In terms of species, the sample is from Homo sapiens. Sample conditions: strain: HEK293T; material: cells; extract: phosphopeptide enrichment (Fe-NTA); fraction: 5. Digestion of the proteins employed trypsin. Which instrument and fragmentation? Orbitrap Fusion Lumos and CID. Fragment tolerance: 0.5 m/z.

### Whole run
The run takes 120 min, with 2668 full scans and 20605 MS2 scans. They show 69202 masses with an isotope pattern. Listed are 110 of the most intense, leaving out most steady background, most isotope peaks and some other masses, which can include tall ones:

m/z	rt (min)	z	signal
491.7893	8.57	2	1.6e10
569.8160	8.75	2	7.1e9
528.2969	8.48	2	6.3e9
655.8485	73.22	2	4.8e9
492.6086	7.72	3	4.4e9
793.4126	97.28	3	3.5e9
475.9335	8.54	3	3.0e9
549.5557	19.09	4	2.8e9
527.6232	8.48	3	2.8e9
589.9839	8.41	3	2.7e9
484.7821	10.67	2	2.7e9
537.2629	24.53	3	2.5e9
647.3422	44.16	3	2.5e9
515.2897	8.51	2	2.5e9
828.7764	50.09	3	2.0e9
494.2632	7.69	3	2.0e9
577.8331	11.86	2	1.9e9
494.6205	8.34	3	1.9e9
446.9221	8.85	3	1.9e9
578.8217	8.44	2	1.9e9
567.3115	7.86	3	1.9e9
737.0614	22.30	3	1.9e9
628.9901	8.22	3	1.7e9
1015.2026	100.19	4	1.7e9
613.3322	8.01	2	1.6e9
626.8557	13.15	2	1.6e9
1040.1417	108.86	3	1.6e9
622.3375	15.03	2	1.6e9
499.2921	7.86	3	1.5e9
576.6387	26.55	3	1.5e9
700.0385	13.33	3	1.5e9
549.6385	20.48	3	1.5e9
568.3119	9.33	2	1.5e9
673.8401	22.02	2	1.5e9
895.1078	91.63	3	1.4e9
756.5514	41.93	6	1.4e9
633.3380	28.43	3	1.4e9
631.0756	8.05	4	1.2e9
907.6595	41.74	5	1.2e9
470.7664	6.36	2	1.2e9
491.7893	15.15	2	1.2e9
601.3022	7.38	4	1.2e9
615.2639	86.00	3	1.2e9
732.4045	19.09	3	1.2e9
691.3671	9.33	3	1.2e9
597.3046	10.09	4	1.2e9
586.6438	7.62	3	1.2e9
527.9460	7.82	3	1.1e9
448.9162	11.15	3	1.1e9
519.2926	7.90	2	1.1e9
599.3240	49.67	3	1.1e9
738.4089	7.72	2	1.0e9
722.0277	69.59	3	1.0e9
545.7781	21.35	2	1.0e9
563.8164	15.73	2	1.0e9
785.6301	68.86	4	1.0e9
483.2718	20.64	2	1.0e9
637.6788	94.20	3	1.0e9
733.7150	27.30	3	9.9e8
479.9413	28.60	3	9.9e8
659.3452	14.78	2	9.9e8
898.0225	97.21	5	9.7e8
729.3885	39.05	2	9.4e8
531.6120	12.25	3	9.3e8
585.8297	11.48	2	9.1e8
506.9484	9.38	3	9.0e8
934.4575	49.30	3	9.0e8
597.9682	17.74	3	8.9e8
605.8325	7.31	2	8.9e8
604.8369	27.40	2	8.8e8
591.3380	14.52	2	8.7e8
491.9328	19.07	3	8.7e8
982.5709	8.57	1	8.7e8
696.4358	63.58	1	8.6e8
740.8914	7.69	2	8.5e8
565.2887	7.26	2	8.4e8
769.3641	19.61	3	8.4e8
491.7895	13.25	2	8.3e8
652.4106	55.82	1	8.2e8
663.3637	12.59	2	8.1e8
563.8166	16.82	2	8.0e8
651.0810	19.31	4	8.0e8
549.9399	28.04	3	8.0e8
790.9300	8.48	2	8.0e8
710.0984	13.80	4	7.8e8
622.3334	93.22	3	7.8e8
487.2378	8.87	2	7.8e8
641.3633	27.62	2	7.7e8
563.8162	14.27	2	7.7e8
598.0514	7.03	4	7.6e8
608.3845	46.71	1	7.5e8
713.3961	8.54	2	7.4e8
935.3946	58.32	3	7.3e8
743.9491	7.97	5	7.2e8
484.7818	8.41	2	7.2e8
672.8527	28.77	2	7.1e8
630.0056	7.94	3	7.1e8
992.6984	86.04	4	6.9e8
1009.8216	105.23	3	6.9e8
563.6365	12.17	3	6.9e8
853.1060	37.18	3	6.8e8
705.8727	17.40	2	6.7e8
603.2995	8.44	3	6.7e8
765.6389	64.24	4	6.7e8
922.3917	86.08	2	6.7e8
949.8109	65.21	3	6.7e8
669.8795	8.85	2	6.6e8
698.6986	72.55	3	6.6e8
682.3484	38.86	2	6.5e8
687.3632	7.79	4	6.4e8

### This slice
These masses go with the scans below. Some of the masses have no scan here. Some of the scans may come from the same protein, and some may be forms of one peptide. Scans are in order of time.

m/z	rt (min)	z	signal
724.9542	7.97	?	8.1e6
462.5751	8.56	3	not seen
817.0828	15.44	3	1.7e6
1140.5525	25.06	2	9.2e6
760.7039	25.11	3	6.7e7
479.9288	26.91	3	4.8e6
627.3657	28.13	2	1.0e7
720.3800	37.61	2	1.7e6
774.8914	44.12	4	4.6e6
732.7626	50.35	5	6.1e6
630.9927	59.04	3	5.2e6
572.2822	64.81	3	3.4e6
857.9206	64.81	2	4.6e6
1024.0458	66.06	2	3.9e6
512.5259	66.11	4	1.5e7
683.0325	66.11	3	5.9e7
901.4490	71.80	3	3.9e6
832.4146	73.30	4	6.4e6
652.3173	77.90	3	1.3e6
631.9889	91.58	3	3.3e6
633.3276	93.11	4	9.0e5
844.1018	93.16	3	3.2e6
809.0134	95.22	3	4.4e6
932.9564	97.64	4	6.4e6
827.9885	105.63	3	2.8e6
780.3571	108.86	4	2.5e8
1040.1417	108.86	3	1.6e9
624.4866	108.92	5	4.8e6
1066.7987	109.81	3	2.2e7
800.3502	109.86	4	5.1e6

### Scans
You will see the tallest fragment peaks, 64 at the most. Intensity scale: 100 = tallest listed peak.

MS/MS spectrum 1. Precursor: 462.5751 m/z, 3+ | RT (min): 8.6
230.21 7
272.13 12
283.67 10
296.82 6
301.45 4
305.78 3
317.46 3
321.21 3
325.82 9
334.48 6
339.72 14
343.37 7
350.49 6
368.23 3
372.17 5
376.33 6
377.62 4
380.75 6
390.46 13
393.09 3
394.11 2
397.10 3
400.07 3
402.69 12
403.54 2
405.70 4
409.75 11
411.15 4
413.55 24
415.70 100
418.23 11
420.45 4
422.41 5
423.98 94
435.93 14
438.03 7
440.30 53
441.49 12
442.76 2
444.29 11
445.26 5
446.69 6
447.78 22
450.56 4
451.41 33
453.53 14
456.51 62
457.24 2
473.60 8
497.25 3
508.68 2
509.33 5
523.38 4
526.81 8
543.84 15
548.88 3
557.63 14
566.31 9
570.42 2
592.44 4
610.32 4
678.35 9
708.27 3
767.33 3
Peaks accounted for: {"y(2) +PR": 272.13, "y(4) +PA": 440.30, "y(6) +TS[Phospho]": 708.27, "b(2) +[TMT6plex]-IT": 444.29, "b(4) +PH": 678.35, "b(4) 2+": 339.72, "b(5) 2+ +T": 390.46, "y(6)-H3PO4": 610.32, "b(9)-H3PO4 2+ or b(8) 2+": 557.63, "precursor-H2O 3+": 456.51, "y(4) isotope": 441.49}
Best hit: [TMT6plex]-ITPHTS[Phospho]PAPR - 50%; alternatively another sequence or form - 50%
Source protein: PAN2-PAN3 deadenylation complex subunit PAN3 (PAN3, Q58A45), if the peptide is right

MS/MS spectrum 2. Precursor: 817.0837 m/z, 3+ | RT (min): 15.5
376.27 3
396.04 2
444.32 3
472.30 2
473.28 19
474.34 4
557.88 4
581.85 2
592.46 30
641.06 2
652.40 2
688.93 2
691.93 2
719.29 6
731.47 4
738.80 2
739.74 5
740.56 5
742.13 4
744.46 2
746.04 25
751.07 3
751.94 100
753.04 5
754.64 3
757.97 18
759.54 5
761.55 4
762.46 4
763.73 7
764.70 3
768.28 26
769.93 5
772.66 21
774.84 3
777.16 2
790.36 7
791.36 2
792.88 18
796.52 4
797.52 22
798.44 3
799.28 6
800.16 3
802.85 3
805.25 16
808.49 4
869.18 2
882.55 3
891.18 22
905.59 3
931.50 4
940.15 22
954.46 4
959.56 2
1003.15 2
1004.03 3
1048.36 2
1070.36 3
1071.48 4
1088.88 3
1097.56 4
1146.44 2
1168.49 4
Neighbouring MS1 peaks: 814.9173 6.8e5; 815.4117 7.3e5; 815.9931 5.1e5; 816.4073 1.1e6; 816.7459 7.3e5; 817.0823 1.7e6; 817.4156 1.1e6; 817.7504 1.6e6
Peaks accounted for: {"y(1) +K[TMT6plex]": 376.27, "y(2) +P": 473.28, "y(4) +QS[Phospho]": 768.28, "y(7) +TTT": 1071.48, "y(8) +P": 1168.49, "y(11) 2+ +AK[TMT6plex]S[Phospho]": 882.55, "b(2) +[TMT6plex]-VD": 444.32, "y(13)-H3PO4 2+": 954.46, "b(6)-NH3": 1097.56, "b(7)-H3PO4 2+": 592.46, "b(10)-H3PO4 2+": 742.13, "b(11)-H3PO4 2+": 792.88, "b(13)-H3PO4 2+": 940.15, "y(2) isotope": 474.34}
Best hit: [TMT6plex]-VDNQAK[TMT6plex]S[Phospho]PTTTQS[Phospho]PK[TMT6plex] - 95%
Source protein: E3 ubiquitin-protein ligase TRIP12 (TRIP12, Q14669)

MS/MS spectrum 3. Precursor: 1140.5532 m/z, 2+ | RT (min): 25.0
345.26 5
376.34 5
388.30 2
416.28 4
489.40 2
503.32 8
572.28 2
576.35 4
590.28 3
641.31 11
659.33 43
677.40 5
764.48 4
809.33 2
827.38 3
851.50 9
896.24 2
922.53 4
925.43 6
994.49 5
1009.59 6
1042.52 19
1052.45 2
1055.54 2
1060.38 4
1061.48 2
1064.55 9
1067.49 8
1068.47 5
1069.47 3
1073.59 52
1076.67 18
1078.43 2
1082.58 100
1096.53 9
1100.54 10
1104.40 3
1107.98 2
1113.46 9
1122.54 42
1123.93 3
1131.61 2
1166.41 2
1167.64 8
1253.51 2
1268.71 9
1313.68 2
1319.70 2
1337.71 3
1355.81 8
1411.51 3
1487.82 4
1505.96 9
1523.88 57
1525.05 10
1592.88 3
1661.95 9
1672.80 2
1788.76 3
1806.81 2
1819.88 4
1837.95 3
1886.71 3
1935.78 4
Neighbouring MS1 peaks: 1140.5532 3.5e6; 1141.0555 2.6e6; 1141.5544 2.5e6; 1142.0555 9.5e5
Peaks accounted for: {"y(1) +K[TMT6plex]": 376.34, "y(2) +L": 489.40, "y(3) +S": 576.35, "y(4) +T": 677.40, "y(5) +S": 764.48, "y(6) +S": 851.50, "y(7) +A": 922.53, "y(8) +S": 1009.59, "y(9) +S": 1096.53, "y(10) +A": 1167.64, "y(11) +T": 1268.71, "y(12) +S": 1355.81, "y(14) +PA": 1523.88, "y(18)": 1935.78, "b(1) +[TMT6plex]-D": 345.26, "b(2) +A": 416.28, "b(3) +S": 503.32, "b(4) +S": 590.28, "b(7) +S[Phospho]PA": 925.43, "b(9) +ST": 1113.46, "y(12)-H2O": 1337.71, "y(14)-H2O": 1505.96, "y(15)-H3PO4": 1592.88, "y(15)-H2O": 1672.80, "y(18)-H3PO4": 1837.95, "b(4)-H2O": 572.28, "b(5)-H3PO4": 659.33, "b(7)-H3PO4": 827.38, "b(8)-H2O": 994.49, "b(10)-H2O": 1166.41, "b(11)-H2O": 1253.51, "b(13)-H2O": 1411.51, "b(18)-H3PO4": 1806.81, "b(18)-H2O": 1886.71, "a(2)": 388.30, "precursor-H2O 2+": 1131.61, "y(14) isotope": 1525.05}
Best hit: [TMT6plex]-DASSS[Phospho]PASTASSASSTSLK[TMT6plex] - 98%
Source protein: Transducin-like enhancer protein 1 (TLE1, Q04724)

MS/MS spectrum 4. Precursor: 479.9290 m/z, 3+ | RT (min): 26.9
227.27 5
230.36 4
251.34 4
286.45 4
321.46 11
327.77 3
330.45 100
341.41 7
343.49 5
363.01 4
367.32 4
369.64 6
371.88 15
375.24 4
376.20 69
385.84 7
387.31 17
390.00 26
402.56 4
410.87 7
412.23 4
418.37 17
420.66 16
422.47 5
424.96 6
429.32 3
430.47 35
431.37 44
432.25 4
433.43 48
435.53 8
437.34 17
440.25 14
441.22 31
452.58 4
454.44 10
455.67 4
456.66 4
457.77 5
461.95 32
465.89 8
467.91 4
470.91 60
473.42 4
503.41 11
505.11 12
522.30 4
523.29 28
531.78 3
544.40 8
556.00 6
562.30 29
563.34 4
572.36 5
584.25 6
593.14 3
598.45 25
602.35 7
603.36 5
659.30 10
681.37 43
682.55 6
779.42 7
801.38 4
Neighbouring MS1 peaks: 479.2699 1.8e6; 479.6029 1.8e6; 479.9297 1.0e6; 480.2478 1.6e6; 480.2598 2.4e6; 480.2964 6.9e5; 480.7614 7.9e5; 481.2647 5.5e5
Peaks accounted for: none made
Best hit: unassigned

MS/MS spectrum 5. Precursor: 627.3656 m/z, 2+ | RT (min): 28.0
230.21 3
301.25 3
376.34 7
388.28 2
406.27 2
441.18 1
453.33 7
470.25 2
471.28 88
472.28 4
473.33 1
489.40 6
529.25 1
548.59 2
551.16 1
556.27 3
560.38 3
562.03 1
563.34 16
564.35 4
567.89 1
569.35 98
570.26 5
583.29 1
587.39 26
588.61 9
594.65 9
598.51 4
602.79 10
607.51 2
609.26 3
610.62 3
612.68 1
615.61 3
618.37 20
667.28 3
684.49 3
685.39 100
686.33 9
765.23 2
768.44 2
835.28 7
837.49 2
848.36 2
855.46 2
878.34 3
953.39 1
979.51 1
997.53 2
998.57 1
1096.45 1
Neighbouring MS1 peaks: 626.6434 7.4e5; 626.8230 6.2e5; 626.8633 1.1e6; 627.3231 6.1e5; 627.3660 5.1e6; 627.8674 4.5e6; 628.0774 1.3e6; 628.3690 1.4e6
Peaks accounted for: {"y(1) +K[TMT6plex]": 376.34, "y(2) +L": 489.40, "y(4) +PV": 685.39, "b(1) +[TMT6plex]-A": 301.25, "b(2) +S": 388.28, "b(3) +T[Phospho]": 569.35, "b(5) +PV": 765.23, "b(6) +L": 878.34, "y(5)-H3PO4": 768.44, "b(3)-H3PO4": 471.28, "b(5)-H3PO4": 667.28, "precursor-H2O 2+": 618.37, "b(3) isotope": 570.26, "y(4) isotope": 686.33}
Best hit: [TMT6plex]-AST[Phospho]PVLK[TMT6plex] - 95%
Source protein: Transducin-like enhancer protein 1 (TLE1, Q04724)

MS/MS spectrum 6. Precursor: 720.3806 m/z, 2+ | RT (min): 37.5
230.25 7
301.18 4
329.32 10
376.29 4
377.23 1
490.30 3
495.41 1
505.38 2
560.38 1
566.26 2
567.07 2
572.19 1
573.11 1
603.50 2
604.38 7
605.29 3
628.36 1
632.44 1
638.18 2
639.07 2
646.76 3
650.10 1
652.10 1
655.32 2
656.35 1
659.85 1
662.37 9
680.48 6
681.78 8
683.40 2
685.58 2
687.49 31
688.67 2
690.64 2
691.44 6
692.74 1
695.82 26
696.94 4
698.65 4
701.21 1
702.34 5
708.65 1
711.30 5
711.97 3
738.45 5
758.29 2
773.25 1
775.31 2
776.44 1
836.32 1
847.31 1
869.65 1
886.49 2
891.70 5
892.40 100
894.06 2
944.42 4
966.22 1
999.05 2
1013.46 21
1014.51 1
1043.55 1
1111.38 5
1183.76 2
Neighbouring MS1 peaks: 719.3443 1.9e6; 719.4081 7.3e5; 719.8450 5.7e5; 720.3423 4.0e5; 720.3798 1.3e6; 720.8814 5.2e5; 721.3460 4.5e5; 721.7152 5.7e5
Peaks accounted for: {"y(1) +K[TMT6plex]": 376.29, "y(3) +VE": 604.38, "y(8)": 1111.38, "b(1) +[TMT6plex]-V": 329.32, "y(4)-NH3": 702.34, "y(8)-H3PO4": 1013.46, "b(3)-H3PO4": 495.41, "b(4)-H3PO4": 566.26, "b(6)-H3PO4": 738.45, "a(1)": 301.18, "precursor-H2O 2+": 711.30, "y(1) isotope": 377.23, "y(3) isotope": 605.29}
Best hit: [TMT6plex]-VPS[Phospho]AGDVEK[TMT6plex] - 99%
Source protein: Mitochondrial import receptor subunit TOM34 (TOMM34, Q15785)

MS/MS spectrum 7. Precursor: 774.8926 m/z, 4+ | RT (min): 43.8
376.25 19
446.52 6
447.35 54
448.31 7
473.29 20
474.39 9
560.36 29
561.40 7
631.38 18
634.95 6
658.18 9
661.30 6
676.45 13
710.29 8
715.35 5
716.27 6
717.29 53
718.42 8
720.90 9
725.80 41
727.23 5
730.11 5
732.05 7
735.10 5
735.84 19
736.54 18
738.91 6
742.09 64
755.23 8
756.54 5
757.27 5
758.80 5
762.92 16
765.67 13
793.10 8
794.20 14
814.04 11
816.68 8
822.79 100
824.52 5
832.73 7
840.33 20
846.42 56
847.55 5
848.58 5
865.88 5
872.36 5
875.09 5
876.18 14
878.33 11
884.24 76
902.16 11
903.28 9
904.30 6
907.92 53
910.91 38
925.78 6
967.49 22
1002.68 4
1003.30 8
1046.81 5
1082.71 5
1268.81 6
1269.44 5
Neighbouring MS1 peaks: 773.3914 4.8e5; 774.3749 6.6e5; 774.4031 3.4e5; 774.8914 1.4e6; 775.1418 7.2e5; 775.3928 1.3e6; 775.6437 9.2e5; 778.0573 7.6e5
Peaks accounted for: {"y(1) +K[TMT6plex]": 376.25, "y(2) +A": 447.35, "y(3) +I": 560.36, "y(4) +A": 631.38, "y(12) 2+": 727.23, "y(14) 2+ +PP": 824.52, "y(18) 3+": 794.20, "b(5)": 717.29, "b(8) +PPK[TMT6plex]": 1268.81, "b(8) 2+": 634.95, "b(9) 2+ +T[Phospho]": 725.80, "b(11) 2+ +PP": 822.79, "b(9)-H3PO4 2+": 676.45, "y(2) isotope": 448.31, "y(3) isotope": 561.40, "b(5) isotope": 718.42}
Best hit: [TMT6plex]-SEAAEPPK[TMT6plex]T[Phospho]PPSSC[Carbamidomethyl]DSTNAAIAK[TMT6plex] - 90%
Source protein: N-lysine methyltransferase KMT5A (KMT5A, Q9NQR1)

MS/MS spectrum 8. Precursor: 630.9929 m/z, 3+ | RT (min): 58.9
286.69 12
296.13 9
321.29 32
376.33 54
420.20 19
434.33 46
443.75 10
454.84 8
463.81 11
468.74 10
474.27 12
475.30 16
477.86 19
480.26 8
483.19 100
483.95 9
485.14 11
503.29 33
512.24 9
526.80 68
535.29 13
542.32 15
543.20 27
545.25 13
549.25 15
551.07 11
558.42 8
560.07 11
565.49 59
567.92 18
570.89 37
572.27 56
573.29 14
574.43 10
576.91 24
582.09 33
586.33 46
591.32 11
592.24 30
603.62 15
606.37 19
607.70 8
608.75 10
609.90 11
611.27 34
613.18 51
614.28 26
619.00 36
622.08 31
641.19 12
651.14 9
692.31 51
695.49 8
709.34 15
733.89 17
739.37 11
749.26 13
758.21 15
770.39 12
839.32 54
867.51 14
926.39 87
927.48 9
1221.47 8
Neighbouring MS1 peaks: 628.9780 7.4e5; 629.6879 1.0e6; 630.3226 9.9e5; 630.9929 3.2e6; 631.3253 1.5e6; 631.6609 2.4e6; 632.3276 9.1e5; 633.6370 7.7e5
Peaks accounted for: {"y(1) +K[TMT6plex]": 376.33, "y(2) +V": 475.30, "y(3) +P": 572.27, "y(3) 2+": 286.69, "y(4) +S[Phospho]": 739.37, "y(6) 2+ +PE": 483.19, "y(7) 2+ +S": 526.80, "b(2) +[TMT6plex]-SY": 480.26, "b(4) +IV": 692.31, "b(5) +M[Oxidation]": 839.32, "b(6) +S": 926.39, "b(6) 2+": 463.81, "b(7) 2+ +P": 512.24, "b(8) 2+ +E": 576.91, "b(11) 2+ +S[Phospho]PV": 758.21, "y(4)-H3PO4 2+": 321.29, "y(5)-H3PO4": 770.39, "y(6)-H3PO4 2+": 434.33, "y(6)-H2O 2+": 474.27, "y(7)-H3PO4 2+": 477.86, "y(8)-H2O 2+": 591.32, "b(6)-H2O 2+": 454.84, "b(7)-H2O 2+": 503.29, "b(8)-H2O 2+": 567.92, "b(9)-H3PO4": 1221.47, "b(9)-H3PO4 2+": 611.27, "b(11)-H2O 2+": 749.26, "y(3) isotope": 573.29, "b(6) isotope": 927.48}
Best hit: [TMT6plex]-SYIVM[Oxidation]SPES[Phospho]PVK[TMT6plex] - 99%
Source protein: Zinc finger and BTB domain-containing protein 44 (ZBTB44, Q8NCP5)

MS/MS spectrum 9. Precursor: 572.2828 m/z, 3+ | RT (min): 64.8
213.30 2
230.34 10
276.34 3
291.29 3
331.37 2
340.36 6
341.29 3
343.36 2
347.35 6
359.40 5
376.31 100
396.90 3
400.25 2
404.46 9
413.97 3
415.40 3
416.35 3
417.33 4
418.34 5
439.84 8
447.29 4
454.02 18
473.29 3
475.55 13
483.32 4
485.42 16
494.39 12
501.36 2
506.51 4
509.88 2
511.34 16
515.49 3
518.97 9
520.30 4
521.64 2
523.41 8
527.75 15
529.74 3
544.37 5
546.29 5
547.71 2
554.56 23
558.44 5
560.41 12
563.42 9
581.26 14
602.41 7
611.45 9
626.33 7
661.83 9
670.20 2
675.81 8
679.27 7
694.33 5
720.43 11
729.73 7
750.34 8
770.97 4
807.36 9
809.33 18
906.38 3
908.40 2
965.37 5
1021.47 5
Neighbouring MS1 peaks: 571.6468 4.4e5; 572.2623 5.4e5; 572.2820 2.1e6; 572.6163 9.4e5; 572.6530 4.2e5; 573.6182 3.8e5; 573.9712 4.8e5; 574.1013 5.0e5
Peaks accounted for: {"y(4)": 494.39, "y(5) +S": 581.26, "y(6) +L": 694.33, "y(7) +D": 809.33, "y(8) +V": 908.40, "y(9) 2+ +G": 483.32, "b(4)": 679.27, "b(5) +A": 750.34, "b(6) +G": 807.36, "b(7) +V": 906.38, "b(8) +D": 1021.47, "b(8) 2+": 511.34, "b(10) 2+ +LS": 611.45, "b(12) 2+ +FA": 720.43, "b(13) 2+ +T": 770.97, "b(11)-H2O 2+": 675.81, "b(7) 2+ or b(2)": 454.02, "y(10) 2+ or b(9)-H3PO4 2+": 518.97}
Best hit: [TMT6plex]-GS[Phospho]PQAGVDLSFATR - 99%
Source protein: Beta-1-syntrophin (SNTB1, Q13884)

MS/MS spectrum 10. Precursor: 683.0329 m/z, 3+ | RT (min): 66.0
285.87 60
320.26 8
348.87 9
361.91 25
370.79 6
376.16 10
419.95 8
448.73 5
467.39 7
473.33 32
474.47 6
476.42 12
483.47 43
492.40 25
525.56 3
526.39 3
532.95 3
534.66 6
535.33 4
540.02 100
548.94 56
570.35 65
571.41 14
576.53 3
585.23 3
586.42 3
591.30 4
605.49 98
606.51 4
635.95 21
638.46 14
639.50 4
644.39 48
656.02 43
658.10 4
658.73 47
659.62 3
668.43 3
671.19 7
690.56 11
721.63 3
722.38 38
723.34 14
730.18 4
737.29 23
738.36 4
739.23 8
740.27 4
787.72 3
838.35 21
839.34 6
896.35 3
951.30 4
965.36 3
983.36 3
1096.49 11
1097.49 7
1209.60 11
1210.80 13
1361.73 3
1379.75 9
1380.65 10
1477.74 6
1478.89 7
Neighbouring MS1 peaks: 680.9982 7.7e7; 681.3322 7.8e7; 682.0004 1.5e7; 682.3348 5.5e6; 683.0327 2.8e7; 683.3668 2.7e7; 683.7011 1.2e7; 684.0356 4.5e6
Peaks accounted for: {"y(1) +K[TMT6plex]": 376.16, "y(2) +P": 473.33, "y(3) +P": 570.35, "y(3) 2+": 285.87, "y(4) +S[Phospho]": 737.29, "y(5) +T": 838.35, "y(5) 2+": 419.95, "y(6) 2+ +L": 476.42, "y(7) 2+ +L": 532.95, "y(8) 2+ +S": 576.53, "b(6)": 896.35, "b(6) 2+": 448.73, "b(7) +S": 983.36, "b(7) 2+": 492.40, "b(8) +L": 1096.49, "b(8) 2+": 548.94, "b(9) +L": 1209.60, "b(9) 2+": 605.49, "b(10) 2+ +T": 656.02, "b(11) +S[Phospho]": 1477.74, "y(4)-H3PO4 2+": 320.26, "y(5)-H3PO4 2+": 370.79, "b(7)-H2O": 965.36, "b(8)-H2O 2+": 540.02, "b(11)-H3PO4": 1379.75, "b(11)-H3PO4 2+": 690.56, "y(2) isotope": 474.47, "y(3) isotope": 571.41, "y(4) isotope": 738.36, "y(5) isotope": 839.34, "b(8) isotope": 1097.49}
Best hit: [TMT6plex]-HLAESESLLTS[Phospho]PPK[TMT6plex] - 99%
Source protein: E3 ubiquitin-protein ligase TRIP12 (TRIP12, Q14669)

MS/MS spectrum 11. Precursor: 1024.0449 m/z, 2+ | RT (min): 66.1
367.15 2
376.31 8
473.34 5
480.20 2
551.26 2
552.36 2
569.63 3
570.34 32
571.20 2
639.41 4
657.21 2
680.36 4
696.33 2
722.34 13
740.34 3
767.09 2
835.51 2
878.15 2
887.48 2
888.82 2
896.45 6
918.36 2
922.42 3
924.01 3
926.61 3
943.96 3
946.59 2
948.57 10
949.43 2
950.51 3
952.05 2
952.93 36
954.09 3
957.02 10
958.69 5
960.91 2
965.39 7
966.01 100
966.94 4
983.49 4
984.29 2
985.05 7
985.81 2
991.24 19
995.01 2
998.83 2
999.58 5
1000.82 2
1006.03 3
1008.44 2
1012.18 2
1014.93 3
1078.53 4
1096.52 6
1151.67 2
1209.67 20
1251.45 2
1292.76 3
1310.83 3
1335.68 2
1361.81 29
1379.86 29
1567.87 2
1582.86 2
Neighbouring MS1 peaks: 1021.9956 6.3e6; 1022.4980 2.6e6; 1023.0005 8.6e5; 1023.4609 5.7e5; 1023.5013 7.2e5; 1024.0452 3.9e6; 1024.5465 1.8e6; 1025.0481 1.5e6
The same neutral mass as scan 10, in a different charge state and at about the same time. Recurring here: scan 10's b(6), b(7), b(8), b(9), y(1), y(2) and y(3).
Peaks accounted for: {"y(1) +K[TMT6plex]": 376.31, "y(2) +P": 473.34, "y(3) +P": 570.34, "b(2) +[TMT6plex]-HL": 480.20, "b(3) +A": 551.26, "b(4) +E": 680.36, "b(6) +SE": 896.45, "b(7) +S": 983.49, "b(8) +L": 1096.52, "b(9) +L": 1209.67, "b(10) +T": 1310.83, "y(4)-H3PO4": 639.41, "y(13)-H3PO4": 1582.86, "b(7)-H2O": 965.39, "b(8)-H2O": 1078.53, "b(10)-H2O": 1292.76, "b(11)-H3PO4": 1379.86, "y(3) isotope": 571.20, "b(7) isotope": 984.29}
Best hit: [TMT6plex]-HLAESESLLTS[Phospho]PPK[TMT6plex] - 95%
Source protein: E3 ubiquitin-protein ligase TRIP12 (TRIP12, Q14669)

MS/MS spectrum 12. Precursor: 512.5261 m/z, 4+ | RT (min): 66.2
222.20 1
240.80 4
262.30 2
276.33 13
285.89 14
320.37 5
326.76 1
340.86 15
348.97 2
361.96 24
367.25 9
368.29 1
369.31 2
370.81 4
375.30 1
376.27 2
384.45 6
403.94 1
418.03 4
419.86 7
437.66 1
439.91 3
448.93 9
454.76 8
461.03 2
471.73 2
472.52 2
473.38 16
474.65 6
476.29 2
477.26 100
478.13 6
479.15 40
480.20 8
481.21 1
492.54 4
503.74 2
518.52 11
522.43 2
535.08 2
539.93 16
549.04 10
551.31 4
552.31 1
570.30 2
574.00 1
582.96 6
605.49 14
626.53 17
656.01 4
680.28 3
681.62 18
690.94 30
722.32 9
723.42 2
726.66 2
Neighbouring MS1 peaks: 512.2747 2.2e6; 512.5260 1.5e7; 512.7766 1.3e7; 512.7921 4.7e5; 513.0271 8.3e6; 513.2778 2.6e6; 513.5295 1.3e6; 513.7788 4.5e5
The same neutral mass as scan 11, at another charge and at about the same time. Shared peaks include that scan's b(3), b(4), y(2) and y(3).
Peaks accounted for: {"y(2) +PK[TMT6plex]": 473.38, "y(3) +P": 570.30, "y(3) 2+": 285.89, "y(5) 2+ +TS[Phospho]": 419.86, "b(1) +[TMT6plex]-H": 367.25, "b(2) 2+ +L": 240.80, "b(3) +A": 551.31, "b(3) 2+": 276.33, "b(4) +E": 680.28, "b(4) 2+": 340.86, "b(6) 2+ +SE": 448.93, "b(7) 2+ +S": 492.54, "b(8) 2+ +L": 549.04, "b(9) 2+ +L": 605.49, "b(10) 2+ +T": 656.01, "y(4)-H3PO4 2+": 320.37, "y(5)-H3PO4 2+": 370.81, "b(8)-H2O 2+": 539.93, "b(1) isotope": 368.29, "b(3) isotope": 552.31}
Best hit: [TMT6plex]-HLAESESLLTS[Phospho]PPK[TMT6plex] - 98%
Source protein: E3 ubiquitin-protein ligase TRIP12 (TRIP12, Q14669)

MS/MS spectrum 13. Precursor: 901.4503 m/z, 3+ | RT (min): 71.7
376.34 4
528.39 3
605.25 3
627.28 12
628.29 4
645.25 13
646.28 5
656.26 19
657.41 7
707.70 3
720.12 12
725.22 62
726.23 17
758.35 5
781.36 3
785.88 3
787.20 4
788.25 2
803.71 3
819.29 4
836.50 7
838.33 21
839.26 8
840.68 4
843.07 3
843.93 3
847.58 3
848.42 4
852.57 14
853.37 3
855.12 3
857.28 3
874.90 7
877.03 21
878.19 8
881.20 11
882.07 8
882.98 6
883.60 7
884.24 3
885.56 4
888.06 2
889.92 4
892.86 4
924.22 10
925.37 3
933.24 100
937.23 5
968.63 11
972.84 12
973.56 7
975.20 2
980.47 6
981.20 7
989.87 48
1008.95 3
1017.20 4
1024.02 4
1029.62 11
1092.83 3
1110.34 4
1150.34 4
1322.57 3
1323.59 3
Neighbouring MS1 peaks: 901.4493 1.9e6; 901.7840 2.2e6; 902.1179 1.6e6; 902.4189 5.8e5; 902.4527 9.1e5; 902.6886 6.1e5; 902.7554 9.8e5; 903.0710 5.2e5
Peaks accounted for: {"y(6)": 725.22, "y(7) +I": 838.33, "y(8) +V": 937.23, "y(18) 2+": 1024.02, "b(4)": 656.26, "b(6) +PQ": 881.20, "b(7) +S": 968.63, "b(15) 2+": 933.24, "b(16) 2+ +I": 989.87, "y(6)-H3PO4": 627.28, "b(15)-H2O 2+": 924.22, "b(4) isotope": 657.41, "y(6) isotope": 726.23}
Best hit: [TMT6plex]-AQNLPQSPENTDLQVIPGS[Phospho]QTR - 55%; alternatively [TMT6plex]-AQNLPQSPENTDLQVIPGSQT[Phospho]R - 30%; alternatively another sequence or form - 15%
The doubt is over which residue is modified.
Source protein: Metal transporter CNNM3 (CNNM3, Q8NE01)

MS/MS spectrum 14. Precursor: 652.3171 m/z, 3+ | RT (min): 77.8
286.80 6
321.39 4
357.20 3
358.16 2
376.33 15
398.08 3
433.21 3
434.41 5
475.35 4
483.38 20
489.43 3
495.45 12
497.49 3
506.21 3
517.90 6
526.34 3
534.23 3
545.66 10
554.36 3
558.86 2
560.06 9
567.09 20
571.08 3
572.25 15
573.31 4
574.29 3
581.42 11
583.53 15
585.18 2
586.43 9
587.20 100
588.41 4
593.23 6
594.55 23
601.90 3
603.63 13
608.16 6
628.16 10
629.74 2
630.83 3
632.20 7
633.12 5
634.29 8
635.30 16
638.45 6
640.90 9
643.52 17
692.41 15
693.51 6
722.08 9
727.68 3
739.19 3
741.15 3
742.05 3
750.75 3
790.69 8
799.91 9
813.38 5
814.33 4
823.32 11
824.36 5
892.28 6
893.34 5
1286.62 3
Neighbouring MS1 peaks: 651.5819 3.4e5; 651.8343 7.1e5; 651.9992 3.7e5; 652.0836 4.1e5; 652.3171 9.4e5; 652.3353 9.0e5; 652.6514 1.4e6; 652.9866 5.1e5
Against scan 8, the neutral mass is about 63.97 Da heavier. The peaks in common include scan 8's y(1), y(2), y(3), y(3) 2+, y(4) and y(6) 2+. Shifted by that mass, divided by the ion's charge: scan 8's b(11) 2+ to 790.69.
Peaks accounted for: {"y(1) +K[TMT6plex]": 376.33, "y(2) +V": 475.35, "y(3) +P": 572.25, "y(3) 2+": 286.80, "y(4) +S[Phospho]": 739.19, "y(6) 2+ +PE": 483.38, "y(7) 2+ +S[Phospho]": 567.09, "y(8) 2+ +M": 632.20, "b(3) +[TMT6plex]-SYI": 593.23, "b(5) +VM": 823.32, "b(11) 2+": 790.69, "y(3)-H2O": 554.36, "y(4)-H3PO4 2+": 321.39, "y(6)-H3PO4 2+": 434.41, "y(7)-H3PO4 2+": 517.90, "y(8)-H3PO4 2+": 583.53, "b(6)-H3PO4": 892.28, "b(7)-H3PO4 2+": 495.45, "b(8)-H3PO4 2+": 560.06, "b(9)-H3PO4 2+": 643.52, "b(4) or b(9) 2+": 692.41, "y(3) isotope": 573.31, "b(5) isotope": 824.36}
Best hit: [TMT6plex]-SYIVMS[Phospho]PES[Phospho]PVK[TMT6plex] - 99%
Source protein: Zinc finger and BTB domain-containing protein 44 (ZBTB44, Q8NCP5)

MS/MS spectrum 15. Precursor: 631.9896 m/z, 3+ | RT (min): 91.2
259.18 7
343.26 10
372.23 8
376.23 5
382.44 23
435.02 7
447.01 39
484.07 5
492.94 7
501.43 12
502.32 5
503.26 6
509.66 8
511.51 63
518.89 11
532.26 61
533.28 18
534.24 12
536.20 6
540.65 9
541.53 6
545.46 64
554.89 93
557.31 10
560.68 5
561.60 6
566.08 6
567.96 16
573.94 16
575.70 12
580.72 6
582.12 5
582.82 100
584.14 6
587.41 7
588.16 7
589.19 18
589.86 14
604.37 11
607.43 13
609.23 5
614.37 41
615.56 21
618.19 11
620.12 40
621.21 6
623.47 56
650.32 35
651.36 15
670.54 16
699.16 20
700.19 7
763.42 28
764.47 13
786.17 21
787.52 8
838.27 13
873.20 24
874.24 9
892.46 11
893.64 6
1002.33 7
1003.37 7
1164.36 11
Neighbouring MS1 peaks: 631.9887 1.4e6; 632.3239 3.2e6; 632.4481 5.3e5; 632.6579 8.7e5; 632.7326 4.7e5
Peaks accounted for: {"y(3) +PYR": 435.02, "y(4) +P": 532.26, "y(5) +S[Phospho]": 699.16, "y(6) +S": 786.17, "y(7) +S": 873.20, "y(8) +E": 1002.33, "y(9) 2+ +E": 566.08, "b(1) +[TMT6plex]-I": 343.26, "b(4) +PPI": 650.32, "b(5) +I": 763.42, "b(6) +E": 892.46, "b(7) 2+ +E": 511.51, "b(8) 2+ +S": 554.89, "y(9)-H2O 2+": 557.31, "y(10)-H3PO4 2+": 573.94, "b(9)-H2O 2+": 589.19, "y(4) isotope": 533.28, "b(4) isotope": 651.36, "y(5) isotope": 700.19, "b(5) isotope": 764.47, "y(7) isotope": 874.24, "b(6) isotope": 893.64}
Best hit: [TMT6plex]-IPPIIEESSS[Phospho]PPYR - 90%; alternatively [TMT6plex]-IPPIIEESS[Phospho]SPPYR - 10%
The doubt is over which residue is modified.
Source protein: Connector enhancer of kinase suppressor of ras 3 (CNKSR3, Q6P9H4)

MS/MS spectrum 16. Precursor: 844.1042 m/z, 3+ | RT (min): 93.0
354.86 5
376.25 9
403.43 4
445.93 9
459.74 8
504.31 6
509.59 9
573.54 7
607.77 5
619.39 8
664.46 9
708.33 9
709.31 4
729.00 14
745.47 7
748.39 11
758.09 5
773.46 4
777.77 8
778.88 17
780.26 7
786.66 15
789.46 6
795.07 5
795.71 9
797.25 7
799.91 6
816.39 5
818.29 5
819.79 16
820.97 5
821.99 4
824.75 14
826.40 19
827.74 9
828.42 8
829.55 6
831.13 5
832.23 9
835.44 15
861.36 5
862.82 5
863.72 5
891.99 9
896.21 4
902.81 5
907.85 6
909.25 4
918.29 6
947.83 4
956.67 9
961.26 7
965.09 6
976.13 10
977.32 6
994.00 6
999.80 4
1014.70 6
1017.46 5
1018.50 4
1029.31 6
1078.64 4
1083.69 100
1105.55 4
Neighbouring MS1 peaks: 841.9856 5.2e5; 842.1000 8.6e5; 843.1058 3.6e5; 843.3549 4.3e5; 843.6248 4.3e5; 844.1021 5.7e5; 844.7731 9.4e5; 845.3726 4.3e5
Peaks accounted for: {"y(1) +K[TMT6plex]": 376.25, "y(2) +Q": 504.31, "y(3) +D": 619.39, "y(4) +E": 748.39, "y(7) +EDL": 1105.55, "b(6) 2+": 459.74, "b(7) 2+ +V": 509.59, "b(12) 2+": 835.44, "b(13) 2+ +L": 891.99, "b(14) 2+ +E": 956.67, "b(9)-H3PO4 2+": 607.77, "b(10)-H3PO4 2+": 664.46, "b(11)-H3PO4 2+": 729.00, "b(12)-H3PO4 2+": 786.66, "b(12)-H2O 2+": 826.40, "b(15)-H3PO4 2+": 965.09, "b(4) or y(10)-H3PO4 2+": 708.33}
Best hit: [TMT6plex]-NLHNPIVQS[Phospho]LEDLEDQK[TMT6plex] - 99%
Source protein: Kazrin (KAZN, Q674X7)

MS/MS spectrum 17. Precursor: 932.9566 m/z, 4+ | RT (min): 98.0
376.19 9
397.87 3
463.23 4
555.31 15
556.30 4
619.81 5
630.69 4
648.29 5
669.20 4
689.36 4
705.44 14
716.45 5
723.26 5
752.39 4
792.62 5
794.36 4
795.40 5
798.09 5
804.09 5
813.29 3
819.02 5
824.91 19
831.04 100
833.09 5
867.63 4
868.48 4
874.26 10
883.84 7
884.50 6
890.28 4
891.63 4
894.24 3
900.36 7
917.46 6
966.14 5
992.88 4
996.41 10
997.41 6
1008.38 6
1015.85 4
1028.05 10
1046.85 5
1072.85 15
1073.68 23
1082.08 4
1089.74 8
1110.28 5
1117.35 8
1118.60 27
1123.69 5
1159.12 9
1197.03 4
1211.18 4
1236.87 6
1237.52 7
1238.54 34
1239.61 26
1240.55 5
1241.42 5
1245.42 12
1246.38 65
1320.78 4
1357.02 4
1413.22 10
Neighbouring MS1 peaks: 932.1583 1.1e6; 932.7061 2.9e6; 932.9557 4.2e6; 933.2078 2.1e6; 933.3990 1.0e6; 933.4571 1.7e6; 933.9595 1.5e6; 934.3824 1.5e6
Peaks accounted for: none made
Best hit: unassigned

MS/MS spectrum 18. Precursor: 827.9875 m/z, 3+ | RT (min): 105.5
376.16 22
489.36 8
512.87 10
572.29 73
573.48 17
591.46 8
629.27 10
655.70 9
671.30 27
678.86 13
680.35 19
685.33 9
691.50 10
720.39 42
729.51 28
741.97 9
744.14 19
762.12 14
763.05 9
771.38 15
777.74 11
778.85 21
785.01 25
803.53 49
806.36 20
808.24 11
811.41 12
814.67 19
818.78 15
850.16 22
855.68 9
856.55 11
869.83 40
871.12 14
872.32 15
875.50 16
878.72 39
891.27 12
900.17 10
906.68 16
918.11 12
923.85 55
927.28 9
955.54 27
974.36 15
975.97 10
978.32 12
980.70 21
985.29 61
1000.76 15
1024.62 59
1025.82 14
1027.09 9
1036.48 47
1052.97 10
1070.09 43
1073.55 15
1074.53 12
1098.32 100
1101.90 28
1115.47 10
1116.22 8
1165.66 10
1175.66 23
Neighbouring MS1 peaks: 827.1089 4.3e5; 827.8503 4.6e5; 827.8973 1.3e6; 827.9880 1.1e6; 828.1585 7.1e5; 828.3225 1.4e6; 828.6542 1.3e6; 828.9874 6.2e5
Peaks accounted for: {"y(5)": 629.27, "y(6) +D": 744.14, "y(9) +DDV": 1073.55, "b(12) 2+": 869.83, "b(15) 2+ +DFA": 1036.48, "b(16) 2+ +M": 1101.90, "b(17) 2+ +F": 1175.66, "b(11)-H3PO4 2+": 771.38, "b(13)-H3PO4 2+": 878.72, "b(16)-H3PO4 2+": 1052.97, "y(9) isotope": 1074.53}
Best hit: [TMT6plex]-YFAES[Phospho]DEEEDDVDFAMFN - 55%; alternatively another sequence or form - 45%
Source protein: DNA topoisomerase 2-beta (TOP2B, Q02880), if the peptide is right

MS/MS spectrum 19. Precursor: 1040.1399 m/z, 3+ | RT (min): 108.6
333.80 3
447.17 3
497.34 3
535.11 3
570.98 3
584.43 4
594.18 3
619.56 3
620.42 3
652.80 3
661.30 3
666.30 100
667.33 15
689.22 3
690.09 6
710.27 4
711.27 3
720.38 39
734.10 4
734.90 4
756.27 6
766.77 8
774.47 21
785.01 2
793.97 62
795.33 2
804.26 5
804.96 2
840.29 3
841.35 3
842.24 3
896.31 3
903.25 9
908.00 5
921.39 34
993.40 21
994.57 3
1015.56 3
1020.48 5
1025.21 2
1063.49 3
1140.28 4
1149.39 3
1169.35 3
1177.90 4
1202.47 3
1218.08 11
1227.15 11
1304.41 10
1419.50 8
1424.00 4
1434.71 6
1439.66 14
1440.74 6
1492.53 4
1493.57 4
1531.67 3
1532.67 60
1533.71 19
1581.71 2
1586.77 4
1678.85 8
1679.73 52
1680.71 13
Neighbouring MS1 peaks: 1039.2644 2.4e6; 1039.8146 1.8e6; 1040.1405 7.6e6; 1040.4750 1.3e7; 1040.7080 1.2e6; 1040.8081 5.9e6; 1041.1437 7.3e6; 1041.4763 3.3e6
Peaks accounted for: {"y(6)": 666.30, "y(6) 2+": 333.80, "y(7) +E": 795.33, "y(8) +T": 896.31, "y(9) +P": 993.40, "y(10) 2+ +F": 570.98, "y(13) +PSD": 1439.66, "y(13) 2+": 720.38, "y(14) +F": 1586.77, "y(14) 2+": 793.97, "y(16) 2+ +DI": 908.00, "b(9)": 1304.41, "b(10) +D": 1419.50, "b(11) +I": 1532.67, "b(12) +F": 1679.73, "b(19) 2+": 1227.15, "b(11)-H3PO4": 1434.71, "b(12)-H3PO4": 1581.71, "b(13)-H3PO4": 1678.85, "b(19)-H3PO4 2+": 1177.90, "b(19)-H2O 2+": 1218.08, "y(6) isotope": 667.33, "y(9) isotope": 994.57, "y(13) isotope": 1440.74, "b(11) isotope": 1533.71, "b(12) isotope": 1680.71}
Best hit: [TMT6plex]-TSFDQDS[Phospho]DVDIFPSDFPTEPPSLPR - 45%; alternatively [TMT6plex]-TS[Phospho]FDQDSDVDIFPSDFPTEPPSLPR - 35%; alternatively [TMT6plex]-T[Phospho]SFDQDSDVDIFPSDFPTEPPSLPR - 10%
The doubt is over which residue is modified.
Source protein: DNA topoisomerase 2-beta (TOP2B, Q02880)

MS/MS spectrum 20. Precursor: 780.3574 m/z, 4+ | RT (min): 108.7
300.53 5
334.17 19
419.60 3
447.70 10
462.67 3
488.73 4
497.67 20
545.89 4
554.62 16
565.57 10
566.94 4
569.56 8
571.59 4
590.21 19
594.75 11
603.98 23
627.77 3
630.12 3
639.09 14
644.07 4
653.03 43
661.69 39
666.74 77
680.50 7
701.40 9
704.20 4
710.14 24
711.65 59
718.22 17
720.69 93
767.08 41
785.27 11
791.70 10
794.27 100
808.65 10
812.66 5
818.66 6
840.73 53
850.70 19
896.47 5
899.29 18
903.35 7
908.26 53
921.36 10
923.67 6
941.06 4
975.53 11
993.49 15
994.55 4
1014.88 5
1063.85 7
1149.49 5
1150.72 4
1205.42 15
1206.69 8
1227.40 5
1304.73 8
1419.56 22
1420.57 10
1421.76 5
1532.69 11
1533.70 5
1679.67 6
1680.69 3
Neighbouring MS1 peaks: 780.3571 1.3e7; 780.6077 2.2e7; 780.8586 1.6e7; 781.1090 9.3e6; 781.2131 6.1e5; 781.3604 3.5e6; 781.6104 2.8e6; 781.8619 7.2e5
Peaks accounted for: {"y(5)": 569.56, "y(6) +P": 666.74, "y(6) 2+": 334.17, "y(8) +TE": 896.47, "y(9) +P": 993.49, "y(9) 2+": 497.67, "y(13) 2+": 720.69, "y(14) 2+ +F": 794.27, "y(15) 2+ +I": 850.70, "y(16) 2+ +D": 908.26, "b(4)": 680.50, "b(8)": 1205.42, "b(9) +V": 1304.73, "b(9) 2+": 653.03, "b(10) +D": 1419.56, "b(11) +I": 1532.69, "b(11) 2+": 767.08, "b(12) +F": 1679.67, "b(12) 2+": 840.73, "y(9)-H2O": 975.53, "b(9)-H3PO4": 1206.69, "b(12)-H3PO4 2+": 791.70, "b(15)-H3PO4 2+": 941.06, "y(14)-H2O 2+ or y(14)-NH3 2+": 785.27, "y(16)-H2O 2+ or y(16)-NH3 2+": 899.29, "y(9) isotope": 994.55, "b(10) isotope": 1420.57, "b(11) isotope": 1533.70, "b(12) isotope": 1680.69}
Best hit: [TMT6plex]-TSFDQDS[Phospho]DVDIFPSDFPTEPPSLPR - 98%
Source protein: DNA topoisomerase 2-beta (TOP2B, Q02880)

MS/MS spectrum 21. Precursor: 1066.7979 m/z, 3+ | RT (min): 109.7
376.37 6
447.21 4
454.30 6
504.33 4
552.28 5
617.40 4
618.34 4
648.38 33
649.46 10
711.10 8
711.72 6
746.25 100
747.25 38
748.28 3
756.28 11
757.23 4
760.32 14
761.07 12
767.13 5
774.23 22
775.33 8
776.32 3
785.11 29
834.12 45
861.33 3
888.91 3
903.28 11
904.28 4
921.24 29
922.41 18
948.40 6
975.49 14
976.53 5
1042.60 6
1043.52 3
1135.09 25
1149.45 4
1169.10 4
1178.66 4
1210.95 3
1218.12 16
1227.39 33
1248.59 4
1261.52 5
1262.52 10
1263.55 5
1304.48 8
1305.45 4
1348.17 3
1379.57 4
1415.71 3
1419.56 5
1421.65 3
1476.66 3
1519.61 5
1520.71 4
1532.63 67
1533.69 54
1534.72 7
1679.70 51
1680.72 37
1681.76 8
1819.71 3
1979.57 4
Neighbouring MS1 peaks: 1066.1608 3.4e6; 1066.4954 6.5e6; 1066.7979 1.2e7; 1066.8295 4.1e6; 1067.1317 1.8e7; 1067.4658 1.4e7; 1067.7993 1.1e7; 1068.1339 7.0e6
Compared with scan 20, the neutral mass is about 79.97 Da heavier. Shared peaks include that scan's b(9), b(10), b(11) and b(12). Moved by the same mass, divided by the ion's charge: that scan's y(6) to 746.25, y(13) 2+ to 760.32, y(14) 2+ to 834.12.
Peaks accounted for: {"y(4)": 552.28, "y(6) +PP": 746.25, "y(13)": 1519.61, "y(13) 2+": 760.32, "y(14) 2+ +F": 834.12, "b(9)": 1304.48, "b(10) +D": 1419.56, "b(11) +I": 1532.63, "b(12) +F": 1679.70, "b(13) 2+ +P": 888.91, "b(19) 2+": 1227.39, "y(4)-H3PO4": 454.30, "y(6)-H3PO4": 648.38, "y(9)-H3PO4": 975.49, "y(13)-H3PO4": 1421.65, "y(14)-H3PO4 2+": 785.11, "y(21)-H3PO4 2+": 1210.95, "b(19)-H2O 2+": 1218.12, "y(6) isotope": 747.25, "b(9) isotope": 1305.45, "y(13) isotope": 1520.71, "b(11) isotope": 1533.69, "b(12) isotope": 1680.72}
Best hit: [TMT6plex]-TSFDQDS[Phospho]DVDIFPSDFPTEPPS[Phospho]LPR - 55%; alternatively [TMT6plex]-TS[Phospho]FDQDSDVDIFPSDFPTEPPS[Phospho]LPR - 20%; alternatively [TMT6plex]-T[Phospho]SFDQDSDVDIFPSDFPTEPPS[Phospho]LPR - 15%
The doubt is over which residue is modified.
Source protein: DNA topoisomerase 2-beta (TOP2B, Q02880)

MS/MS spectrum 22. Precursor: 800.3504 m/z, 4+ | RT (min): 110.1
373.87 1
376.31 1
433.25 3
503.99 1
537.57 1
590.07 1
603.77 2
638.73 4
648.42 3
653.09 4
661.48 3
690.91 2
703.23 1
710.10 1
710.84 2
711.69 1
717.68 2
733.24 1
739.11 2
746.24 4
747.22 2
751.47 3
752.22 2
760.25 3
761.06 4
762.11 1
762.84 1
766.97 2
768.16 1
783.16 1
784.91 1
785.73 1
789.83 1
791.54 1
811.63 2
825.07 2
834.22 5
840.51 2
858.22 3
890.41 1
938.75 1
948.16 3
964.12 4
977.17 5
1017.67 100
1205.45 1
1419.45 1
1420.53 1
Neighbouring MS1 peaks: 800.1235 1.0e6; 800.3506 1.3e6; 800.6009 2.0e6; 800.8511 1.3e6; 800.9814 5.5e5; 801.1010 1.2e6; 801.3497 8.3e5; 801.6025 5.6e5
Relative to scan 20, this peptide measures about 79.97 Da heavier. Moved by the same mass, divided by the ion's charge: scan 20's y(6) to 746.24, y(14) 2+ to 834.22, y(16) 2+ to 948.16.
Peaks accounted for: {"y(6)": 746.24, "y(14) 2+": 834.22, "y(16) 2+ +DI": 948.16, "y(6)-H3PO4": 648.42, "y(13)-H2O 2+": 751.47, "y(14)-H2O 2+": 825.07, "b(10)-H3PO4 2+": 661.48}
Best hit: [TMT6plex]-TS[Phospho]FDQDSDVDIFPSDFPTEPPS[Phospho]LPR - 50%; alternatively [TMT6plex]-TSFDQDS[Phospho]DVDIFPSDFPTEPPS[Phospho]LPR - 25%; alternatively [TMT6plex]-T[Phospho]SFDQDSDVDIFPSDFPTEPPS[Phospho]LPR - 10%
The doubt is over which residue is modified.
Source protein: DNA topoisomerase 2-beta (TOP2B, Q02880)

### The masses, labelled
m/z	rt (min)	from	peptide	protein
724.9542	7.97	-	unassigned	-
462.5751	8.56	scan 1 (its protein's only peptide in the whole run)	[TMT6plex]-ITPHTS[Phospho]PAPR (only a guess)	PAN3, if the peptide is right (rests on one peptide)
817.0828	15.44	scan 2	[TMT6plex]-VDNQAK[TMT6plex]S[Phospho]PTTTQS[Phospho]PK[TMT6plex]	TRIP12
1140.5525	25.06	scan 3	[TMT6plex]-DASSS[Phospho]PASTASSASSTSLK[TMT6plex]	TLE1
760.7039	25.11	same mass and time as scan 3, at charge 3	[TMT6plex]-DASSS[Phospho]PASTASSASSTSLK[TMT6plex]	TLE1
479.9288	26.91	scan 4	unassigned	-
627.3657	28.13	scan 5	[TMT6plex]-AST[Phospho]PVLK[TMT6plex]	TLE1
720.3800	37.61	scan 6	[TMT6plex]-VPS[Phospho]AGDVEK[TMT6plex]	TOMM34
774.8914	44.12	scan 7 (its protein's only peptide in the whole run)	[TMT6plex]-SEAAEPPK[TMT6plex]T[Phospho]PPSSC[Carbamidomethyl]DSTNAAIAK[TMT6plex]	KMT5A (rests on one peptide)
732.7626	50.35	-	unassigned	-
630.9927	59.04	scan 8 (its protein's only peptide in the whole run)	[TMT6plex]-SYIVM[Oxidation]SPES[Phospho]PVK[TMT6plex]	ZBTB44 (rests on one peptide)
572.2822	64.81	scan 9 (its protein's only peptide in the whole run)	[TMT6plex]-GS[Phospho]PQAGVDLSFATR	SNTB1 (rests on one peptide)
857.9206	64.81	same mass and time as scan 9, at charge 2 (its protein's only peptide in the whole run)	[TMT6plex]-GS[Phospho]PQAGVDLSFATR	SNTB1 (rests on one peptide)
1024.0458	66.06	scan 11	[TMT6plex]-HLAESESLLTS[Phospho]PPK[TMT6plex]	TRIP12
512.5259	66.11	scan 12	[TMT6plex]-HLAESESLLTS[Phospho]PPK[TMT6plex]	TRIP12
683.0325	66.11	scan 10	[TMT6plex]-HLAESESLLTS[Phospho]PPK[TMT6plex]	TRIP12
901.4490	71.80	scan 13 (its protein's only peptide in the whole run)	[TMT6plex]-AQNLPQSPENTDLQVIPGS[Phospho]QTR (site uncertain)	CNNM3 (rests on one peptide)
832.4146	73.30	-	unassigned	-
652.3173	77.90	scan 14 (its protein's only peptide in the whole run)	[TMT6plex]-SYIVMS[Phospho]PES[Phospho]PVK[TMT6plex]	ZBTB44 (rests on one peptide)
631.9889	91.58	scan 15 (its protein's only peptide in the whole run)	[TMT6plex]-IPPIIEESSS[Phospho]PPYR (site uncertain)	CNKSR3 (rests on one peptide)
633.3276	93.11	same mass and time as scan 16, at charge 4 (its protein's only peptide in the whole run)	[TMT6plex]-NLHNPIVQS[Phospho]LEDLEDQK[TMT6plex]	KAZN (rests on one peptide)
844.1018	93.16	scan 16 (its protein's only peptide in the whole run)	[TMT6plex]-NLHNPIVQS[Phospho]LEDLEDQK[TMT6plex]	KAZN (rests on one peptide)
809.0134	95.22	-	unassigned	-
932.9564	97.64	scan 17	unassigned	-
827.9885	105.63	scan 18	[TMT6plex]-YFAES[Phospho]DEEEDDVDFAMFN (uncertain)	TOP2B, if the peptide is right
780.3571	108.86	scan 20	[TMT6plex]-TSFDQDS[Phospho]DVDIFPSDFPTEPPSLPR	TOP2B
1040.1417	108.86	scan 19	[TMT6plex]-TSFDQDS[Phospho]DVDIFPSDFPTEPPSLPR (site uncertain)	TOP2B
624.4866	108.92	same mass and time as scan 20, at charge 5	[TMT6plex]-TSFDQDS[Phospho]DVDIFPSDFPTEPPSLPR	TOP2B
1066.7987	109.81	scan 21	[TMT6plex]-TSFDQDS[Phospho]DVDIFPSDFPTEPPS[Phospho]LPR (site uncertain)	TOP2B
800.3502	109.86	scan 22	[TMT6plex]-TS[Phospho]FDQDSDVDIFPSDFPTEPPS[Phospho]LPR (site uncertain)	TOP2B

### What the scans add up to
- Scans 2, 10, 11 and 12: 2 peptides of E3 ubiquitin-protein ligase TRIP12 (TRIP12, Q14669). These scans cover residues 932-945 and 1024-1038 of its 1992 residues.
- Scans 3 and 5: 2 peptides of Transducin-like enhancer protein 1 (TLE1, Q04724). These scans cover residues 282-300 and 310-316 of its 770 residues.